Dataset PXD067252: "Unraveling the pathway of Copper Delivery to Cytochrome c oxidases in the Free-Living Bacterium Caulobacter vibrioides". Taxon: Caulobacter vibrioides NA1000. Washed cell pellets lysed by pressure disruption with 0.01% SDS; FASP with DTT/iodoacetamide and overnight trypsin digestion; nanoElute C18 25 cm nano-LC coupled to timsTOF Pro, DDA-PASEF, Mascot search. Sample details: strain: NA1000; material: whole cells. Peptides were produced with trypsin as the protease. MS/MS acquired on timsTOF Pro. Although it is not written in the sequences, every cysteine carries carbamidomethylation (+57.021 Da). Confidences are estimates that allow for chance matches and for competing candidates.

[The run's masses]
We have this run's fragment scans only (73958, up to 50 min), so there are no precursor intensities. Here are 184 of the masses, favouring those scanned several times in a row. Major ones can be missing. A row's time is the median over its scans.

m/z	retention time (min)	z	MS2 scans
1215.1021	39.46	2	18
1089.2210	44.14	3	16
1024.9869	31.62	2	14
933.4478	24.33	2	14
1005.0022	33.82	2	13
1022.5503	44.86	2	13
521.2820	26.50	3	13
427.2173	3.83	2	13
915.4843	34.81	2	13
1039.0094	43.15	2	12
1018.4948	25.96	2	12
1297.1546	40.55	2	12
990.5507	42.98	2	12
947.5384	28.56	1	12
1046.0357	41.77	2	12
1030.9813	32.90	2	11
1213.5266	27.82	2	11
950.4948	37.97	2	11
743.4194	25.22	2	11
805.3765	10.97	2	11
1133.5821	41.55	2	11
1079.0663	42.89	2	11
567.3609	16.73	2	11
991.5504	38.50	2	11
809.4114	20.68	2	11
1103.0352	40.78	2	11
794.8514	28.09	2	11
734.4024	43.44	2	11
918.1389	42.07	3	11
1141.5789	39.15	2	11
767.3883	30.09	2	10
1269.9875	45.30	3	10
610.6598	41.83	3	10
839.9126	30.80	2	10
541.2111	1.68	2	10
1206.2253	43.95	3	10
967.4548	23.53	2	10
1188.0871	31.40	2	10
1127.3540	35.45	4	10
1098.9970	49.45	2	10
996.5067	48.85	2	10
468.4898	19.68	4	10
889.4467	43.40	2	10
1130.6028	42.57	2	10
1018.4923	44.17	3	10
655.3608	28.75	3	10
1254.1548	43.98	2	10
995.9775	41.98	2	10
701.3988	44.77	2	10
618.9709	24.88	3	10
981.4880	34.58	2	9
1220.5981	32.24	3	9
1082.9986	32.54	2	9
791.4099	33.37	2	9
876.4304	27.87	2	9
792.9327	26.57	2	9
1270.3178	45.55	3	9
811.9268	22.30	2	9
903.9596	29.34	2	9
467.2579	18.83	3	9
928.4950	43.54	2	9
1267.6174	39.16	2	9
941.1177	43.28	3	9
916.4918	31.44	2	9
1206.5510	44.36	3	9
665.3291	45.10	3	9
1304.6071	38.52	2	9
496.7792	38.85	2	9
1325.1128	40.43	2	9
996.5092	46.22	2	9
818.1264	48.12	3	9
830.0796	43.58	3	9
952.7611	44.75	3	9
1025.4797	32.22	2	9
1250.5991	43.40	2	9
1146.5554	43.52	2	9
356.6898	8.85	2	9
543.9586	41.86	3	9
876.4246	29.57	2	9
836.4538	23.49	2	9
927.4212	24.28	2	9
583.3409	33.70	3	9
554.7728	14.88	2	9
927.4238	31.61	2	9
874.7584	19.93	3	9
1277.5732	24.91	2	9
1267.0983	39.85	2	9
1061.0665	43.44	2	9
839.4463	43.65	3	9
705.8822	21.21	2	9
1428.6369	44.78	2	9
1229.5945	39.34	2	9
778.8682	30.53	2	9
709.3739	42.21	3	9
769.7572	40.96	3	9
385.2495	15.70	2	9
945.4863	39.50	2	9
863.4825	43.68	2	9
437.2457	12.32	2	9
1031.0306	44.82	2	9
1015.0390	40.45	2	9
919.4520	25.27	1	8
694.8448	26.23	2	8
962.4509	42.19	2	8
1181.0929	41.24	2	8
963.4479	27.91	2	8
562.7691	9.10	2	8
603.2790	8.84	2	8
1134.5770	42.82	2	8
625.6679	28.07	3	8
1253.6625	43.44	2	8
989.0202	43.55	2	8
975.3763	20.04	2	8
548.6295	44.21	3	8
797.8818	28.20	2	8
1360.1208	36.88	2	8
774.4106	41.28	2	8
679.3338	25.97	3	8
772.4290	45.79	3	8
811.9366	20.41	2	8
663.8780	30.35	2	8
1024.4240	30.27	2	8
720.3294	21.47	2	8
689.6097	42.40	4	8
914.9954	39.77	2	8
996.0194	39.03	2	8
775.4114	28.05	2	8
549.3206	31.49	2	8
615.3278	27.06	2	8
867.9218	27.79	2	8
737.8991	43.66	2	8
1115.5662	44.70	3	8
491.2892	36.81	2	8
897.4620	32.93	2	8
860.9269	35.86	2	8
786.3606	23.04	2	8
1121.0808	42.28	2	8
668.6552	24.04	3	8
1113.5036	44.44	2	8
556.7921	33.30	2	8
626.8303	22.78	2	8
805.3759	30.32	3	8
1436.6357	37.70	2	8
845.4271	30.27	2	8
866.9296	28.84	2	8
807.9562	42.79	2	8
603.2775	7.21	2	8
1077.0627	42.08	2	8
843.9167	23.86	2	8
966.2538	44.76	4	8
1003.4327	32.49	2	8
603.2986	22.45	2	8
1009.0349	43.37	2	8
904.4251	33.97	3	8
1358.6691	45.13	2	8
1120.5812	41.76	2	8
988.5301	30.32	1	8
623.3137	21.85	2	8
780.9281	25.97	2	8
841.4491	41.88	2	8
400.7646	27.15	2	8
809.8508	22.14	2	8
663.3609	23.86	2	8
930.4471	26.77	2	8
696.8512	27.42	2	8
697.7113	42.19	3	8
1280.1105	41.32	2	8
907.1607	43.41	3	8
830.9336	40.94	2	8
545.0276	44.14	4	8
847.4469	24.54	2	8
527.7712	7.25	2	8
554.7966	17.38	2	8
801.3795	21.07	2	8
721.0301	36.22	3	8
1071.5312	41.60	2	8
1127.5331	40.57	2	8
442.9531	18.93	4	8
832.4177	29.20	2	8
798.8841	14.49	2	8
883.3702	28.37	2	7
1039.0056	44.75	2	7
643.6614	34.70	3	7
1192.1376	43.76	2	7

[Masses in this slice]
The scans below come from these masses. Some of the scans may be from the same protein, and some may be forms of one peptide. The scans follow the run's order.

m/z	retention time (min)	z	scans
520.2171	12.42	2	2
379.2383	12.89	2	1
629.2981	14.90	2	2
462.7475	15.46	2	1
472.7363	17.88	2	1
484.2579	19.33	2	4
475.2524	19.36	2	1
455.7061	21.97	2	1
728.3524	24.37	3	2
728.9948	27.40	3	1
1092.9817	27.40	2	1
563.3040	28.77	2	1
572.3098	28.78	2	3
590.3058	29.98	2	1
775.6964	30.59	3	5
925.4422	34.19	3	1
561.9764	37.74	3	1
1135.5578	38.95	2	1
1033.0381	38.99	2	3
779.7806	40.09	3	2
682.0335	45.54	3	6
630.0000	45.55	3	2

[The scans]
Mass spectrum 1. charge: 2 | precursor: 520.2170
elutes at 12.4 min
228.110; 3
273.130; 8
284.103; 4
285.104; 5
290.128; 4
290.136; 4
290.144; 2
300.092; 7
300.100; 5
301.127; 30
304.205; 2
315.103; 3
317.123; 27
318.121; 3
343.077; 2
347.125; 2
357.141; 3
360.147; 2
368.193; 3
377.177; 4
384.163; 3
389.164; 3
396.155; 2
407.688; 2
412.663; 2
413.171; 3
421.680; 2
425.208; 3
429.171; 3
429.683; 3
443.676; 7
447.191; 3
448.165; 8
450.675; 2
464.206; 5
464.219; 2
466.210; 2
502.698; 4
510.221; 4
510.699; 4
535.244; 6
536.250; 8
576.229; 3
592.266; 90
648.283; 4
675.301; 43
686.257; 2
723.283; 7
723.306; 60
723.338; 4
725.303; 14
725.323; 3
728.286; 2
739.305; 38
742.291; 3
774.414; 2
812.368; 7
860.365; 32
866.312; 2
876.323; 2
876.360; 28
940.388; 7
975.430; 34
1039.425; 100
Peptide call: YHM(ox)GASSDR
Match probability: 99%
Source protein: 2-oxoglutarate dehydrogenase E1 component (sucA, A0A0H3C4B5)
Annotation: 273.130 a2, 290.144 y2, 301.127 b2, 360.147 y3-17, 377.177 y3, 384.163 b3-64, 429.683 y8-18^2, 447.191 y4-17, 448.165 b3, 464.206 y4, 535.244 y5, 576.229 b5, 592.266 y6, 675.301 y7-64, 739.305 y7, 876.360 y8, 1039.425 prec

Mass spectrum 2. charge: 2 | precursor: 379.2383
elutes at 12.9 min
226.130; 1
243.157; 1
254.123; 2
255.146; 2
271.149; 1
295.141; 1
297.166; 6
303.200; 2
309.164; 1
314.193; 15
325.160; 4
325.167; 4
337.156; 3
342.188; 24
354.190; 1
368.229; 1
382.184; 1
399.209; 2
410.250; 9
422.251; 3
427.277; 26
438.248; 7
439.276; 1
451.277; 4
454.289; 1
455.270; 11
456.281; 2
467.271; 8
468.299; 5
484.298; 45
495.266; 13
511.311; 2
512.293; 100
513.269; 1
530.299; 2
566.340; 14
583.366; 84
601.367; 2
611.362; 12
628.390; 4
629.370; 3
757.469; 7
Peptide call: RGGALGVK
Match probability: 99%
Source protein: 2-oxoglutarate dehydrogenase E1 component (sucA, A0A0H3C4B5)
Annotation: 243.157 a3, 254.123 b3-17, 271.149 b3, 303.200 y3, 314.193 a4, 325.160 b4-17, 342.188 b4, 427.277 a5, 438.248 b5-17, 455.270 b5, 484.298 a6, 495.266 b6-17, 512.293 b6, 583.366 a7, 601.367 y7, 611.362 b7, 757.469 prec

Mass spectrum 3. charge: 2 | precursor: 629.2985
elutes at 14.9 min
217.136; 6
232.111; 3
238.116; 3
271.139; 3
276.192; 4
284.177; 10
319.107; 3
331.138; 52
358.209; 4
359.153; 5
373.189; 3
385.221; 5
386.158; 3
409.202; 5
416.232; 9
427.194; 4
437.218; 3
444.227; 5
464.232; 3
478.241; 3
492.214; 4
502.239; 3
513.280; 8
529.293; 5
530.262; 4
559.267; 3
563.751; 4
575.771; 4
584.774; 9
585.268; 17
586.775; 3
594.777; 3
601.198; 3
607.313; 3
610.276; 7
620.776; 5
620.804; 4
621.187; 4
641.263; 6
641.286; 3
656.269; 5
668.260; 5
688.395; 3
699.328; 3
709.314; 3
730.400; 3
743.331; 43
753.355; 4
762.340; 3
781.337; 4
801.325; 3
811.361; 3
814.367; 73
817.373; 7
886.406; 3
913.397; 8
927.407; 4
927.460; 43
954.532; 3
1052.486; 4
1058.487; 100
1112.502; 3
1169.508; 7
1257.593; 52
Peptide call: AQMIADDQTHK
Match probability: 99%
Source protein: Bifunctional glutamine synthetase adenylyltransferase/adenylyl-removing enzyme (glnE, Q9A4S7)
Annotation: 284.177 y2, 331.138 b3, 373.189 int QMI, 385.221 y3, 416.232 a4, 427.194 b4-17, 444.227 b4, 464.232 y8^2, 513.280 y4, 584.774 y10-18^2, 585.268 y10-17^2, 620.776 prec-17^2, 743.331 y6, 814.367 y7, 927.460 y8, 1058.487 y9, 1169.508 y10-17, 1257.593 prec

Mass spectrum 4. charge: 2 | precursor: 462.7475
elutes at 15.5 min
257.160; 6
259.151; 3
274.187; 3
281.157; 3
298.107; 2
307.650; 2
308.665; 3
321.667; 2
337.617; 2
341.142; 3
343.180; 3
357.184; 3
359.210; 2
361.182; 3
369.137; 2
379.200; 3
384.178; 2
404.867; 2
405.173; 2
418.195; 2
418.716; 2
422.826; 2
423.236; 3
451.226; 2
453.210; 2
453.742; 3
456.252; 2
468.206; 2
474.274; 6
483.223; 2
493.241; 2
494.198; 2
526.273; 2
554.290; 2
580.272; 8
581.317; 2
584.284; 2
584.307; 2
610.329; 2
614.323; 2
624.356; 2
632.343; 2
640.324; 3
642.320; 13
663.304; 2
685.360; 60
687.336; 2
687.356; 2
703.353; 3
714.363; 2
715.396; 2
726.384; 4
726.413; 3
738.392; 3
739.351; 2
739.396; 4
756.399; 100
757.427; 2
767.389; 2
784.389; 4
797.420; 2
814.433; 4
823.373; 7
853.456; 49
Peptide call: APAAS(-h2o)AEAVR
Match probability: 80%
Other candidates: APAASAE(-h2o)AVR [5%]
The doubt is over which residue is modified.
Source protein: 2-oxoglutarate dehydrogenase E1 component (sucA, A0A0H3C4B5)
Annotation, assuming the first: 257.160 y2-17, 274.187 y2, 341.142 int AS(-h2o)AE, 343.180 y7^2, 418.716 y9-17^2, 423.236 a6, 451.226 b6, 453.742 prec-18^2, 456.252 y4-18, 580.272 b7, 614.323 y6, 685.360 y7, 738.392 y8-18, 756.399 y8, 853.456 y9

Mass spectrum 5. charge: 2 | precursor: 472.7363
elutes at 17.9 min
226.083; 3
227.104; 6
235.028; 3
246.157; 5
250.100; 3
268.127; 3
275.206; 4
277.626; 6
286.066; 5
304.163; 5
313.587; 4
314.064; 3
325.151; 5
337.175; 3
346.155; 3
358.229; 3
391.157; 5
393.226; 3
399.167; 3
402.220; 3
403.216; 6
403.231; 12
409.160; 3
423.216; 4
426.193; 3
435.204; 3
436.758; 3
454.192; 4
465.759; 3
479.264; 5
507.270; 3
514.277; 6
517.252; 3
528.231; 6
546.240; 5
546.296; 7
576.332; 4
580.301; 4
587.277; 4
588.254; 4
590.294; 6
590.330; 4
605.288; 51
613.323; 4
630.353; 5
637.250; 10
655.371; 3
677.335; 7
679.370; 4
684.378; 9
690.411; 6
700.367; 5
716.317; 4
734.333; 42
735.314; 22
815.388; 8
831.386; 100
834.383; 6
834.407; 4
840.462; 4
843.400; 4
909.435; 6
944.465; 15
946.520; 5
Peptide call: LPESDVER
Match probability: 99%
Source protein: Bifunctional glutamine synthetase adenylyltransferase/adenylyl-removing enzyme (glnE, Q9A4S7)
Annotation: 227.104 int PE, 304.163 y2, 403.231 y3, 528.231 int PESDV, 587.277 y5-18, 605.288 y5, 716.317 y6-18, 734.333 y6, 831.386 y7, 944.465 prec

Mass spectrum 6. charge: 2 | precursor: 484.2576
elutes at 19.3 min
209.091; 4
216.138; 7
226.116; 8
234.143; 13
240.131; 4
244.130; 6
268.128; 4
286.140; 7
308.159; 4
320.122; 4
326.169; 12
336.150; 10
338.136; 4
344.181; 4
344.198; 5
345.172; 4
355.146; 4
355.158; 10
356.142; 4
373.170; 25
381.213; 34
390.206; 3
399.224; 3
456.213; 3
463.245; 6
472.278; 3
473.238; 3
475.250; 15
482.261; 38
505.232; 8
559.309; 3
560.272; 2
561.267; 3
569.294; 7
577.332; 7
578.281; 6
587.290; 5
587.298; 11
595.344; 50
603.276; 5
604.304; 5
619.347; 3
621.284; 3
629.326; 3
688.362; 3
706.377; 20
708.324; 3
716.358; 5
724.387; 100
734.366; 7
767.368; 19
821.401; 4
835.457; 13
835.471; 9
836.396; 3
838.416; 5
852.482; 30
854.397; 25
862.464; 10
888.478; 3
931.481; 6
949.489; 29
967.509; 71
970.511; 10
Peptide call: DKEITFSK
Match probability: 99%
Source protein: 2-oxoglutarate dehydrogenase E1 component (sucA, A0A0H3C4B5)
Annotation: 226.116 b2-18, 234.143 y2, 244.130 b2, 326.169 int EIT-18, 344.181 int EIT, 345.172 a3, 355.158 b3-18, 356.142 b3-17, 373.170 b3, 381.213 y3, 472.278 int KEIT, 475.250 prec-18^2, 482.261 y4, 559.309 a5, 569.294 b5-18, 577.332 y5-18, 587.298 b5, 595.344 y5, 706.377 y6-18, 716.358 b6-18, 724.387 y6, 734.366 b6, 821.401 b7, 835.457 y7-17, 852.482 y7, 967.509 prec
Probably co-isolated: LSYVDQSR, charge 2, m/z 484.25; its peaks: 390.206 y3, 505.232 y4, 578.281 b5, 604.304 y5, 767.368 y6, 854.397 y7

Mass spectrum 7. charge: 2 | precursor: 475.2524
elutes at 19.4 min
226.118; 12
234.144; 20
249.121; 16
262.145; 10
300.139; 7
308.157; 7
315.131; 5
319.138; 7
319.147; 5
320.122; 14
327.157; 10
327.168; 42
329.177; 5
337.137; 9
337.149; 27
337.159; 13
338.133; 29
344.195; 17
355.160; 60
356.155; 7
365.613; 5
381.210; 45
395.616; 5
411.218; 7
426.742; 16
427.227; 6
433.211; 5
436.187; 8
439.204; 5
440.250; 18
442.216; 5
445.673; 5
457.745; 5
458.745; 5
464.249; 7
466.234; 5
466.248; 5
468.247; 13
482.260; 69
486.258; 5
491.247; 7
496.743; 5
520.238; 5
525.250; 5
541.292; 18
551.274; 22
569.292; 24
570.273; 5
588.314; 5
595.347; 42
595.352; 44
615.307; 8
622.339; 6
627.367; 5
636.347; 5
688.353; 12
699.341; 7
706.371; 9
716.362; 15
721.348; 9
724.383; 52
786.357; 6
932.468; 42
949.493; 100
Relative to scan 6, the neutral mass is about 18.01 Da lighter. The peaks in common include that scan's y2, y3, y4, y5 and y6. Shifted by that mass: that scan's b2 to 226.118, b3 to 355.160, b5 to 569.292, b6 to 716.362.
Peptide call: D(-h2o)KEITFSK
Match probability: 90%
Source protein: 2-oxoglutarate dehydrogenase E1 component (sucA, A0A0H3C4B5)
Annotation: 226.118 b2, 234.144 y2, 249.121 int TF, 327.168 a3, 337.149 b3-18, 338.133 b3-17, 355.160 b3, 381.210 y3, 426.742 y7^2, 440.250 a4, 464.249 y4-18, 466.248 prec-18^2, 468.247 b4, 482.260 y4, 491.247 int EITF, 551.274 b5-18, 569.292 b5, 595.347 y5, 699.341 b6-17, 706.371 y6-18, 716.362 b6, 724.383 y6, 786.357 b7-17, 949.493 prec

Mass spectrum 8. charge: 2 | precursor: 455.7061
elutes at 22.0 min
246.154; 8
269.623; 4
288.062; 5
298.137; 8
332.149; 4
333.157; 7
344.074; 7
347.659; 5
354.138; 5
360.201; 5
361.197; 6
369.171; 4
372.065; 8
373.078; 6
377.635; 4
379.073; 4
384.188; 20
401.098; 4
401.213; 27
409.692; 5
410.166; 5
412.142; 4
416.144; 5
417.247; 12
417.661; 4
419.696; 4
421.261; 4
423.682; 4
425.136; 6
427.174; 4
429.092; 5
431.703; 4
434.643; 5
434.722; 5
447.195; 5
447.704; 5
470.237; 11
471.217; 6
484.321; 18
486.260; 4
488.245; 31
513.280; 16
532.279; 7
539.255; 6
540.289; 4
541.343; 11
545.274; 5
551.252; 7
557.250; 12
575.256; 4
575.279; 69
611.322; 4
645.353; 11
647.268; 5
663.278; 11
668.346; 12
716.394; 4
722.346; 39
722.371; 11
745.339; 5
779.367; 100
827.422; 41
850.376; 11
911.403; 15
Peptide call: MGFSSPER
Match probability: 99%
Source protein: Bifunctional glutamine synthetase adenylyltransferase/adenylyl-removing enzyme (glnE, Q9A4S7)
Annotation: 384.188 y3-17, 401.213 y3, 447.195 prec-17^2, 470.237 y4-18, 471.217 y4-17, 488.245 y4, 575.279 y5, 722.346 y6, 779.367 y7

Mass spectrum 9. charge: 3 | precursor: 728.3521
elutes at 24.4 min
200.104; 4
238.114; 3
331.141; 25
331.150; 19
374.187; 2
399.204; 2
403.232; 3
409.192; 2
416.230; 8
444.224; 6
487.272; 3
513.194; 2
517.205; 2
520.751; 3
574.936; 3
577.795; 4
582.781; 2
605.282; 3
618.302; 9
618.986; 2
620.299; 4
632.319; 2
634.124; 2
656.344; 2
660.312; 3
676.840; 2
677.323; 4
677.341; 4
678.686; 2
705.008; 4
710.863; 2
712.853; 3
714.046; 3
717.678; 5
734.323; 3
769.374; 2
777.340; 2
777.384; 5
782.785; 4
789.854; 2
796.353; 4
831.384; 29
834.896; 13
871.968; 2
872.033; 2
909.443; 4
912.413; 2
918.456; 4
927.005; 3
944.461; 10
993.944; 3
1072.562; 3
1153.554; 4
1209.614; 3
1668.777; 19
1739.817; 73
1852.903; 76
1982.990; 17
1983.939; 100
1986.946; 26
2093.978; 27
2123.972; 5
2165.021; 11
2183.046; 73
Against scan 3, this peptide measures about 925.45 Da heavier. Recurring here: scan 3's b3 and b4. Shifted by that mass: that scan's y2 to 1209.614 (y10 here), y6 to 1668.777 (y14 here), y7 to 1739.817 (y15 here), y8 to 1852.903 (y16 here), y9 to 1983.939 (y17 here).
Peptide call: AQMIADDQTHKLPESDVER
Match probability: 99%
Source protein: Bifunctional glutamine synthetase adenylyltransferase/adenylyl-removing enzyme (glnE, Q9A4S7)
Annotation: 200.104 b2, 331.141 b3, 403.232 y3, 416.230 a4, 444.224 b4, 605.282 y5, 618.302 y16^3, 620.299 b11^2, 676.840 b12^2, 710.863 y12-18^2, 734.323 y6, 777.384 y13^2, 831.384 y7, 834.896 y14^2, 918.456 y16-17^2, 944.461 y8, 1072.562 y9, 1209.614 y10, 1668.777 y14, 1739.817 y15, 1852.903 y16, 1983.939 y17, 2093.978 y18-18, 2183.046 prec

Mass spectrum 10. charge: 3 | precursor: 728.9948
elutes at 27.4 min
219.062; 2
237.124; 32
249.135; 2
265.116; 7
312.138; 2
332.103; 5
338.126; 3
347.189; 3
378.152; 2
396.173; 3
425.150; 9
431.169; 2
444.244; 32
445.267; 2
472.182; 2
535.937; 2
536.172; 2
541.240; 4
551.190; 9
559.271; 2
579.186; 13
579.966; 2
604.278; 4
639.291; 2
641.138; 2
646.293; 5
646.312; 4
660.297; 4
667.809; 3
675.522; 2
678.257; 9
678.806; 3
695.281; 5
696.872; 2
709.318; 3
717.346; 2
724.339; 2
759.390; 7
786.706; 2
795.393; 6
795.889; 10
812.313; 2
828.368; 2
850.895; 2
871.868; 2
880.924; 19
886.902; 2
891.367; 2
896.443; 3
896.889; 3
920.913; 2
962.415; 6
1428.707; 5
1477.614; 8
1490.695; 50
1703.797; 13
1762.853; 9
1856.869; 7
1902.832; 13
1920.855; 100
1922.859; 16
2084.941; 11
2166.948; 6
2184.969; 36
Peptide call: TYCGNVGVQYM(ox)HISDPAEK
Match probability: 99%
Source protein: 2-oxoglutarate dehydrogenase E1 component (sucA, A0A0H3C4B5)
Annotation: 237.124 a2, 265.116 b2, 332.103 int CGN, 347.189 y3, 425.150 b3, 431.169 int CGNV, 444.244 y4, 559.271 y5, 579.186 b5-17, 646.312 y6, 667.809 y11^2, 678.257 b6-17, 695.281 b6, 717.346 y12^2, 759.390 y7, 795.393 y14^2, 795.889 y14^2 13C, 880.924 y16^2, 896.443 y8, 962.415 b9-17, 1490.695 y13, 1703.797 y15, 1856.869 y17-64, 1902.832 y17-18, 1920.855 y17, 2184.969 prec

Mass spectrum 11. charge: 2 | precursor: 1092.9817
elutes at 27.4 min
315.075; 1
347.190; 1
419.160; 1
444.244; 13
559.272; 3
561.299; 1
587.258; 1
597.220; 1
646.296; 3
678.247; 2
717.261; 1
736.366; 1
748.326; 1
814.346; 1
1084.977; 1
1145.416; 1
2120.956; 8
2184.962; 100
The same neutral mass as scan 10, in a different charge state and at about the same time. Shared peaks include that scan's y3, y4 and y5.
Peptide call: TYCGNVGVQYM(ox)HISDPAEK
Match probability: 60%
Source protein: 2-oxoglutarate dehydrogenase E1 component (sucA, A0A0H3C4B5), if the peptide is right
Annotation: 347.190 y3, 444.244 y4, 559.272 y5, 646.296 y6, 678.247 b6-17, 2184.962 prec

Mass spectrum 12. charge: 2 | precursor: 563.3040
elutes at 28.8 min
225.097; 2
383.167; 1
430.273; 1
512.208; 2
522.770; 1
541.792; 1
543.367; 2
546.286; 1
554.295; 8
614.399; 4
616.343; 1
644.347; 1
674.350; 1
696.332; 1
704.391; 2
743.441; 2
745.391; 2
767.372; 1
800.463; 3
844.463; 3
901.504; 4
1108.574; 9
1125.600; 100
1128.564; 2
Peptide call: unidentified

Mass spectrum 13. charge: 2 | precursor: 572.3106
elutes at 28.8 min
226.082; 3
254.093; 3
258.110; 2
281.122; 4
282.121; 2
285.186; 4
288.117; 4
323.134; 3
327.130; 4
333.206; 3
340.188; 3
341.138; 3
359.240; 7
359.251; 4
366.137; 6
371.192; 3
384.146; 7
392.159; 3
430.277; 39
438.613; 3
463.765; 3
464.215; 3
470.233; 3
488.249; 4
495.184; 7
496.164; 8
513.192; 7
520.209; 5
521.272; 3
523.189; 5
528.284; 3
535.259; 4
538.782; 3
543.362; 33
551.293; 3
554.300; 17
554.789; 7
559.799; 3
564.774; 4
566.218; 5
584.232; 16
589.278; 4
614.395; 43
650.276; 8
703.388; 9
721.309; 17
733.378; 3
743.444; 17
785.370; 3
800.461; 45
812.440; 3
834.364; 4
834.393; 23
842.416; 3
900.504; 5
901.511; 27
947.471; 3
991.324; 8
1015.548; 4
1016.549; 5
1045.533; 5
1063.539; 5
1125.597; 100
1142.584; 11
Peptide call: QNTGEALAALR
Match probability: 99%
Source protein: Bifunctional glutamine synthetase adenylyltransferase/adenylyl-removing enzyme (glnE, Q9A4S7)
Annotation: 226.082 b2-17, 258.110 int GEA, 288.117 int TGE, 327.130 b3-17, 359.240 y3, 371.192 int GEAL, 384.146 b4-17, 430.277 y4, 513.192 b5-17, 543.362 y5, 584.232 b6-17, 614.395 y6, 743.444 y7, 785.370 b8, 800.461 y8, 901.511 y9, 1015.548 y10

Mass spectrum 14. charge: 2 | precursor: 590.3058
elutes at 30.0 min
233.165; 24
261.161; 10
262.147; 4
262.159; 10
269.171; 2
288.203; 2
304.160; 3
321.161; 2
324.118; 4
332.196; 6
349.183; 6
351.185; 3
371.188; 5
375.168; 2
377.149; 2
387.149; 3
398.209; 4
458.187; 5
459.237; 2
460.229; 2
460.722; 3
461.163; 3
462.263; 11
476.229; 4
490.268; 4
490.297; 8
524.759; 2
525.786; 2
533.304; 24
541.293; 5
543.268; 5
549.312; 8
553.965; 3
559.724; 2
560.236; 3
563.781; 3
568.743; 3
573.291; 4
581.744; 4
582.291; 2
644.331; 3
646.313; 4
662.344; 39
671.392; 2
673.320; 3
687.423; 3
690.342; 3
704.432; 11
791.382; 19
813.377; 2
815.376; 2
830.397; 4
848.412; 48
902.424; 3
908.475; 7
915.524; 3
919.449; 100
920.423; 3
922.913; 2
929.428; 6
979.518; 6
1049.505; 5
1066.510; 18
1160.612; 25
Peptide call: LFAGEEALSSR
Match probability: 99%
Source protein: Bifunctional glutamine synthetase adenylyltransferase/adenylyl-removing enzyme (glnE, Q9A4S7)
Annotation: 233.165 a2, 261.161 b2, 262.147 y2, 332.196 b3, 349.183 y3, 387.149 int AGEE, 460.229 y9^2, 462.263 y4, 524.759 y10-18^2, 533.304 y5, 644.331 y6-18, 662.344 y6, 791.382 y7, 830.397 y8-18, 848.412 y8, 902.424 y9-17, 919.449 y9, 1049.505 y10-17, 1066.510 y10

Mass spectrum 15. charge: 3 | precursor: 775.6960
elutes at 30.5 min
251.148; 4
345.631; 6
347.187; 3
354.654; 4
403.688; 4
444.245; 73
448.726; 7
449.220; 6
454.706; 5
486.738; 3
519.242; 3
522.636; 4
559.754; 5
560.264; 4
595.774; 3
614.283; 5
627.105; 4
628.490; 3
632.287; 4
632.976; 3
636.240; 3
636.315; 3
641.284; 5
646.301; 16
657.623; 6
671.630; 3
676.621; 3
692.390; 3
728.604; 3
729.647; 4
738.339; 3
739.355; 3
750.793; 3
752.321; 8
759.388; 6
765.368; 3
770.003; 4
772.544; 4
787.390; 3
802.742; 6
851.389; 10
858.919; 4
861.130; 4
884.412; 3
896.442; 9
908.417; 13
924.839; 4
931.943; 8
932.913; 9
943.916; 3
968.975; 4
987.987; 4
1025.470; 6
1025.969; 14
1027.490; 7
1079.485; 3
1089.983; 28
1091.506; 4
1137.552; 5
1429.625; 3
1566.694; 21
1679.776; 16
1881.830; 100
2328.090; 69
Compared with scan 10, the neutral mass is about 140.10 Da heavier. The peaks in common include scan 10's y3, y4, y6, y7 and y8. Shifted by that mass, divided by the ion's charge: that scan's y12^2 to 787.390 (y14^2 here).
Peptide call: RTYCGNVGVQYMHISDPAEK
Match probability: 99%
Source protein: 2-oxoglutarate dehydrogenase E1 component (sucA, A0A0H3C4B5)
Annotation: 251.148 int HI, 347.187 y3, 444.245 y4, 448.726 y8^2, 454.706 b8^2, 559.754 b10-17^2, 595.774 y10^2, 641.284 b11-17^2, 646.301 y6, 752.321 b6, 759.388 y7, 787.390 y14^2, 851.389 b7, 896.442 y8, 908.417 b8, 932.913 b16-17^2, 943.916 y17-18^2, 1025.470 b18^2, 1025.969 y18-17^2, 1027.490 y9, 1089.983 b19^2, 1429.625 b12, 1566.694 b13, 1679.776 b14, 1881.830 b16

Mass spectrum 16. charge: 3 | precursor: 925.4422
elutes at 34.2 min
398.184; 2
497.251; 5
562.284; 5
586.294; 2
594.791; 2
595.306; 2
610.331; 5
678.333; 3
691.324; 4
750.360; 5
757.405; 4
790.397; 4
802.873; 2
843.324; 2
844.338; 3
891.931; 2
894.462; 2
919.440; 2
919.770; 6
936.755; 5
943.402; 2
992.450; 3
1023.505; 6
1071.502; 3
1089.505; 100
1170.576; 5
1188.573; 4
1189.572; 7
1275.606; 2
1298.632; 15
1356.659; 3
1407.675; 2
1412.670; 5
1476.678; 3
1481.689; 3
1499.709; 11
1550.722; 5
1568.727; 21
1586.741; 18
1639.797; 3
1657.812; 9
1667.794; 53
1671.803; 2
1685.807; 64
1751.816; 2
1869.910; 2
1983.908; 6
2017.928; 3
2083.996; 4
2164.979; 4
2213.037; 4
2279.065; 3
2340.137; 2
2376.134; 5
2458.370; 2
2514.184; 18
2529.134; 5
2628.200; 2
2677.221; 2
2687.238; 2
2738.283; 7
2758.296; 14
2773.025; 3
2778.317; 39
Peptide call: PYHVIFHEFQGGSSVPSDVEGSGDVK
Match probability: 99%
Source protein: 2-oxoglutarate dehydrogenase E1 component (sucA, A0A0H3C4B5)
Annotation: 398.184 b3, 497.251 b4, 562.284 y6, 594.791 y12^2, 610.331 b5, 678.333 b11^2, 691.324 y7, 750.360 b13^2, 757.405 b6, 790.397 y8, 802.873 y17^2, 891.931 b16^2, 894.462 b7, 919.440 prec-18^3, 919.770 prec-17^3, 992.450 y10, 1023.505 b8, 1071.502 y11-18, 1089.505 y11, 1170.576 b9, 1188.573 y12, 1275.606 y13, 1298.632 b10, 1412.670 b12, 1476.678 y16, 1481.689 b13-18, 1499.709 b13, 1568.727 b14-18, 1586.741 b14, 1657.812 a15, 1667.794 b15-18, 1685.807 b15, 1751.816 y18, 1869.910 b17, 2017.928 y20, 2083.996 b19, 2164.979 y21, 2213.037 b20, 2514.184 y24, 2529.134 b24, 2628.200 b25, 2677.221 y25

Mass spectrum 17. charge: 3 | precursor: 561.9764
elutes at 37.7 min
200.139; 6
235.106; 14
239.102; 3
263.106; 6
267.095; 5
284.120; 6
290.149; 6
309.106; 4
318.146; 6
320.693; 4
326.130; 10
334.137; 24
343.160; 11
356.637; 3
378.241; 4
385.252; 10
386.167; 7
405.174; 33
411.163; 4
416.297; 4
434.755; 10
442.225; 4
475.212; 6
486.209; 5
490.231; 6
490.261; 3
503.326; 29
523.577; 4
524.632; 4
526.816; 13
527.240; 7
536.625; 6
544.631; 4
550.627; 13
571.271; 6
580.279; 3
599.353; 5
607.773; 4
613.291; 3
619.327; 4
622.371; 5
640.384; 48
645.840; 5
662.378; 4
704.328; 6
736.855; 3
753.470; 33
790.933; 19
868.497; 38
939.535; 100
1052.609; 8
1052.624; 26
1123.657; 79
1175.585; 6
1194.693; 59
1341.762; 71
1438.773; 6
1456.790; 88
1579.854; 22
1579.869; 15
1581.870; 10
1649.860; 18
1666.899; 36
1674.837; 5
Peptide call: NLDFAAIADIHSIKR
Match probability: 99%
Source protein: Bifunctional glutamine synthetase adenylyltransferase/adenylyl-removing enzyme (glnE, Q9A4S7)
Annotation: 200.139 a2, 290.149 int FAA, 320.693 y5^2, 326.130 b3-17, 334.137 int DFA, 343.160 b3, 405.174 int DFAA, 416.297 y3, 434.755 y7^2, 490.231 b4, 503.326 y4, 526.816 y9^2, 622.371 y5-18, 640.384 y5, 662.378 y12-18^2, 753.470 y6, 868.497 y7, 939.535 y8, 1052.624 y9, 1123.657 y10, 1194.693 y11, 1341.762 y12, 1438.773 y13-18, 1456.790 y13

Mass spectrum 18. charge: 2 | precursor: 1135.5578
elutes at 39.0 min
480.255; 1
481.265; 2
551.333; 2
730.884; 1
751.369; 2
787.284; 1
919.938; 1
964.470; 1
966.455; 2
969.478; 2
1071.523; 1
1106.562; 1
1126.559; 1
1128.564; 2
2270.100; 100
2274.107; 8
Peptide call: GALTHVGDGSAGPAPGLFCVAMGK
Match probability: 60%
Source protein: Bifunctional glutamine synthetase adenylyltransferase/adenylyl-removing enzyme (glnE, Q9A4S7), if the peptide is right
Annotation: 480.255 b5, 751.369 b8, 964.470 y20^2, 966.455 b11, 1071.523 y22^2, 1126.559 prec-18^2, 2270.100 prec

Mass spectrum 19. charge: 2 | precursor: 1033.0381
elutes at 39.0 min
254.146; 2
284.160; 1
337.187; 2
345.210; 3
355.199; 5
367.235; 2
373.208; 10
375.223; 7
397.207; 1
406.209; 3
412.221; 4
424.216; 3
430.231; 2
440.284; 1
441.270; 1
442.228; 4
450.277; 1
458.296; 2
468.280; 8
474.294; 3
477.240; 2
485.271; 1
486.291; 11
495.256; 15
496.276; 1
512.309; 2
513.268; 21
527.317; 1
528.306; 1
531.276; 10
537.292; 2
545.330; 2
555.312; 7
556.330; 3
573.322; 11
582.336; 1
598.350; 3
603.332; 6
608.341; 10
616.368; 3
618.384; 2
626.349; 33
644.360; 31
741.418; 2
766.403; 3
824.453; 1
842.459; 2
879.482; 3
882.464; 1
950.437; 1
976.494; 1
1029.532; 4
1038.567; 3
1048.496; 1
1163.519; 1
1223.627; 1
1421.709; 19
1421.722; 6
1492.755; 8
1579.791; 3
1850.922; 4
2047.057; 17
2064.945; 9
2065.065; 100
Peptide call: LTSALSAPTGEGTLYEVDLK
Match probability: 99%
Source protein: Bifunctional glutamine synthetase adenylyltransferase/adenylyl-removing enzyme (glnE, Q9A4S7)
Annotation: 284.160 b3-18, 345.210 a4, 355.199 b4-18, 373.208 b4, 375.223 y3, 458.296 a5, 468.280 b5-18, 474.294 y4, 486.291 b5, 545.330 a6, 555.312 b6-18, 573.322 b6, 603.332 y5, 616.368 a7, 626.349 b7-18, 644.360 b7, 741.418 b8, 766.403 y6, 824.453 b9-18, 842.459 b9, 879.482 y7, 882.464 y17^2, 976.494 y19^2, 1223.627 y11, 1421.722 y13, 1492.755 y14, 1579.791 y15, 1850.922 y18, 2065.065 prec

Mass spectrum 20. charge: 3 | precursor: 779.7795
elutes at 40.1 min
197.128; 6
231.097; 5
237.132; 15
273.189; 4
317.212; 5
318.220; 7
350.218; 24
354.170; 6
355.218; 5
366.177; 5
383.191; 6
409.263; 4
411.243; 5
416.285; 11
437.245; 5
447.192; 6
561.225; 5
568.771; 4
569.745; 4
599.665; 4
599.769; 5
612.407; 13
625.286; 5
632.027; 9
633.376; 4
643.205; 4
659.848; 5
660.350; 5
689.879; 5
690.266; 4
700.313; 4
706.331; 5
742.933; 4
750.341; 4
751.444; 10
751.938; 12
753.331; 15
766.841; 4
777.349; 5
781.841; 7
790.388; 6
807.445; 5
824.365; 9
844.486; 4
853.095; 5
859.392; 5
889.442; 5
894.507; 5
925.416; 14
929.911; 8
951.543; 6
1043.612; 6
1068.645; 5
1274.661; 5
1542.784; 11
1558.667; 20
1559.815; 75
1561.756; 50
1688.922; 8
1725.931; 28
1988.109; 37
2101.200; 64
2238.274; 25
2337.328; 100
Peptide call: VHLSLTANPSHLEIVNPVVIGK
Match probability: 90%
Source protein: 2-oxoglutarate dehydrogenase E1 component (sucA, A0A0H3C4B5)
Annotation: 237.132 b2, 350.218 b3, 355.218 y7-17^2, 416.285 y4, 437.245 b4, 612.407 y6, 633.376 b6-18, 742.933 y14-17^2, 751.444 y14^2, 894.507 y17^2, 1725.931 b16, 1988.109 y19, 2101.200 y20, 2238.274 y21, 2337.328 prec

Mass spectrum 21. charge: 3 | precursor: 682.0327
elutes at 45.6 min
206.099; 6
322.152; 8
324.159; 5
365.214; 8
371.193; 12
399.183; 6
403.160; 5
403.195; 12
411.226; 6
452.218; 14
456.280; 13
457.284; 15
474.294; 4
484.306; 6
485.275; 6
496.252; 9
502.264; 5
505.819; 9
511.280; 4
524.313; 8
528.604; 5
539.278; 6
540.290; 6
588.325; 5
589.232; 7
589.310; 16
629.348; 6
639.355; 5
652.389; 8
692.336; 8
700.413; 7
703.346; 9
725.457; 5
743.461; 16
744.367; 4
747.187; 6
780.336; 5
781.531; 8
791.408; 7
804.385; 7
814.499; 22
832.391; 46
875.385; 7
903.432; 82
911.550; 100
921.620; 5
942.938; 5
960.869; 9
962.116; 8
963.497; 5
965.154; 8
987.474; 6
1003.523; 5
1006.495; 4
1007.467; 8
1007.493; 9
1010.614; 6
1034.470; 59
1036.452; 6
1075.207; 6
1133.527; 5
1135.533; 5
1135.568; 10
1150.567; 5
Peptide call: RFGLDGGEAMVPALEQIIK
Match probability: 90%
Source protein: 2-oxoglutarate dehydrogenase E1 component (sucA, A0A0H3C4B5)
Annotation: 371.193 int LEQ, 452.218 b9^2, 456.280 y8^2, 484.306 y4-17, 505.819 y9^2, 539.278 int PALEQ, 589.310 b5, 703.346 b7, 725.457 y6-18, 743.461 y6, 814.499 y7, 832.391 b8, 903.432 b9, 911.550 y8, 1010.614 y9, 1034.470 b10, 1133.527 b11

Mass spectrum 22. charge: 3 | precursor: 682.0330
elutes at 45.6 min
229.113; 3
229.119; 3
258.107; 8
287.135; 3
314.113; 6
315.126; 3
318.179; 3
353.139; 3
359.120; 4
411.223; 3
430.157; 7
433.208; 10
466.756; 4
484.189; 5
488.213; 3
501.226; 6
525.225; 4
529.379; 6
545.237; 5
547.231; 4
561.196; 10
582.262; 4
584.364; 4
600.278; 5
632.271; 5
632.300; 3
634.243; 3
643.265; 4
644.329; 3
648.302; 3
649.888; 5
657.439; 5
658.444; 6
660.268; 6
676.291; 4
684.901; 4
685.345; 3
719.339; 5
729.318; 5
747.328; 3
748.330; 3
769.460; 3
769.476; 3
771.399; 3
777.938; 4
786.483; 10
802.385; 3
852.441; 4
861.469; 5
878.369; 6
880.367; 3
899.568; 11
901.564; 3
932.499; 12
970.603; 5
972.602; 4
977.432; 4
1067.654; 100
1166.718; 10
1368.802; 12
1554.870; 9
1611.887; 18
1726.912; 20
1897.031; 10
Peptide call: FGLDGGEAMVPALEQIIKR
Match probability: 99%
Source protein: 2-oxoglutarate dehydrogenase E1 component (sucA, A0A0H3C4B5)
Annotation: 229.119 int LD, 258.107 int EQ, 318.179 b3, 359.120 int DGGE, 411.223 int PALE, 433.208 b4, 529.379 y4, 648.302 a7, 657.439 y5, 676.291 b7, 684.901 y12^2, 719.339 a8, 729.318 b8-18, 747.328 b8, 769.460 y6-17, 777.938 y14^2, 786.483 y6, 878.369 b9, 899.568 y7, 970.603 y8, 977.432 b10, 1067.654 y9, 1166.718 y10, 1368.802 y12, 1554.870 y14, 1611.887 y15, 1726.912 y16, 1897.031 y18

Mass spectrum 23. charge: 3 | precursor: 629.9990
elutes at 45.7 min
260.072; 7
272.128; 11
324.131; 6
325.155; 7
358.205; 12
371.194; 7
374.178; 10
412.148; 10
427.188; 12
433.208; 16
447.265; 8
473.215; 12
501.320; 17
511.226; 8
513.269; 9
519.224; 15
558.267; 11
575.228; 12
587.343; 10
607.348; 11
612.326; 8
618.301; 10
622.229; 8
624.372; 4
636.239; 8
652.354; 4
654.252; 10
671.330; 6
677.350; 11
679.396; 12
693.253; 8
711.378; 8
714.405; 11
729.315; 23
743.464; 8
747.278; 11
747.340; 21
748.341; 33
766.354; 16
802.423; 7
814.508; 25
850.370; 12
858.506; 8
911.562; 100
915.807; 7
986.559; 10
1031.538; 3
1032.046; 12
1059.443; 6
Compared with scan 21, the neutral mass is about 156.10 Da lighter. The peaks in common include that scan's y6, y7 and y8. Moved by the same mass: that scan's b5 to 433.208 (b4 here), b9 to 747.340 (b8 here).
Peptide call: FGLDGGEAMVPALEQIIK
Match probability: 90%
Source protein: 2-oxoglutarate dehydrogenase E1 component (sucA, A0A0H3C4B5)
Annotation: 371.194 int LEQ, 433.208 b4, 729.315 b8-18, 743.464 y6, 747.340 b8, 814.508 y7, 911.562 y8

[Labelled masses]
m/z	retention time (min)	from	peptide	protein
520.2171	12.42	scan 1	YHM(ox)GASSDR	sucA
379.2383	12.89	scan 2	RGGALGVK	sucA
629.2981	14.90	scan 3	AQMIADDQTHK	glnE
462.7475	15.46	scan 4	APAAS(-h2o)AEAVR (site uncertain)	sucA
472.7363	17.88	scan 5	LPESDVER	glnE
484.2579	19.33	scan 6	DKEITFSK	sucA
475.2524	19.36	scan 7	D(-h2o)KEITFSK	sucA
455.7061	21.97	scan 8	MGFSSPER	glnE
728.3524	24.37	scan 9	AQMIADDQTHKLPESDVER	glnE
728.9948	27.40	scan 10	TYCGNVGVQYM(ox)HISDPAEK	sucA
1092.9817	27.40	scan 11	TYCGNVGVQYM(ox)HISDPAEK (uncertain)	sucA, if the peptide is right
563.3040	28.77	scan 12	not assigned	-
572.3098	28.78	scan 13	QNTGEALAALR	glnE
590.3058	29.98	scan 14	LFAGEEALSSR	glnE
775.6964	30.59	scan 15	RTYCGNVGVQYMHISDPAEK	sucA
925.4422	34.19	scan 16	PYHVIFHEFQGGSSVPSDVEGSGDVK	sucA
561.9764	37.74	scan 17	NLDFAAIADIHSIKR	glnE
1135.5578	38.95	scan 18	GALTHVGDGSAGPAPGLFCVAMGK (uncertain)	glnE, if the peptide is right
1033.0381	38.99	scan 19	LTSALSAPTGEGTLYEVDLK	glnE
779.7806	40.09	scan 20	VHLSLTANPSHLEIVNPVVIGK	sucA
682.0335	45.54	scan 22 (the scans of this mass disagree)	FGLDGGEAMVPALEQIIKR	sucA
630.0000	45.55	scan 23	FGLDGGEAMVPALEQIIK	sucA

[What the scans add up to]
- Scans 1, 2, 4, 6, 7, 10, 15, 16, 20, 21, 22 and 23: 11 peptides of 2-oxoglutarate dehydrogenase E1 component (sucA, A0A0H3C4B5). These scans cover residues 106-115, 193-212, 223-230, 259-285, 307-341 and 348-369 of its 987 residues. Scan 11 may belong here too.
- Scans 3, 5, 8, 9, 13, 14, 17 and 19: 8 peptides of Bifunctional glutamine synthetase adenylyltransferase/adenylyl-removing enzyme (glnE, Q9A4S7). These scans cover residues 326-340, 426-444, 477-487, 509-516, 756-775 and 895-905 of its 986 residues. Scan 18 may belong here too.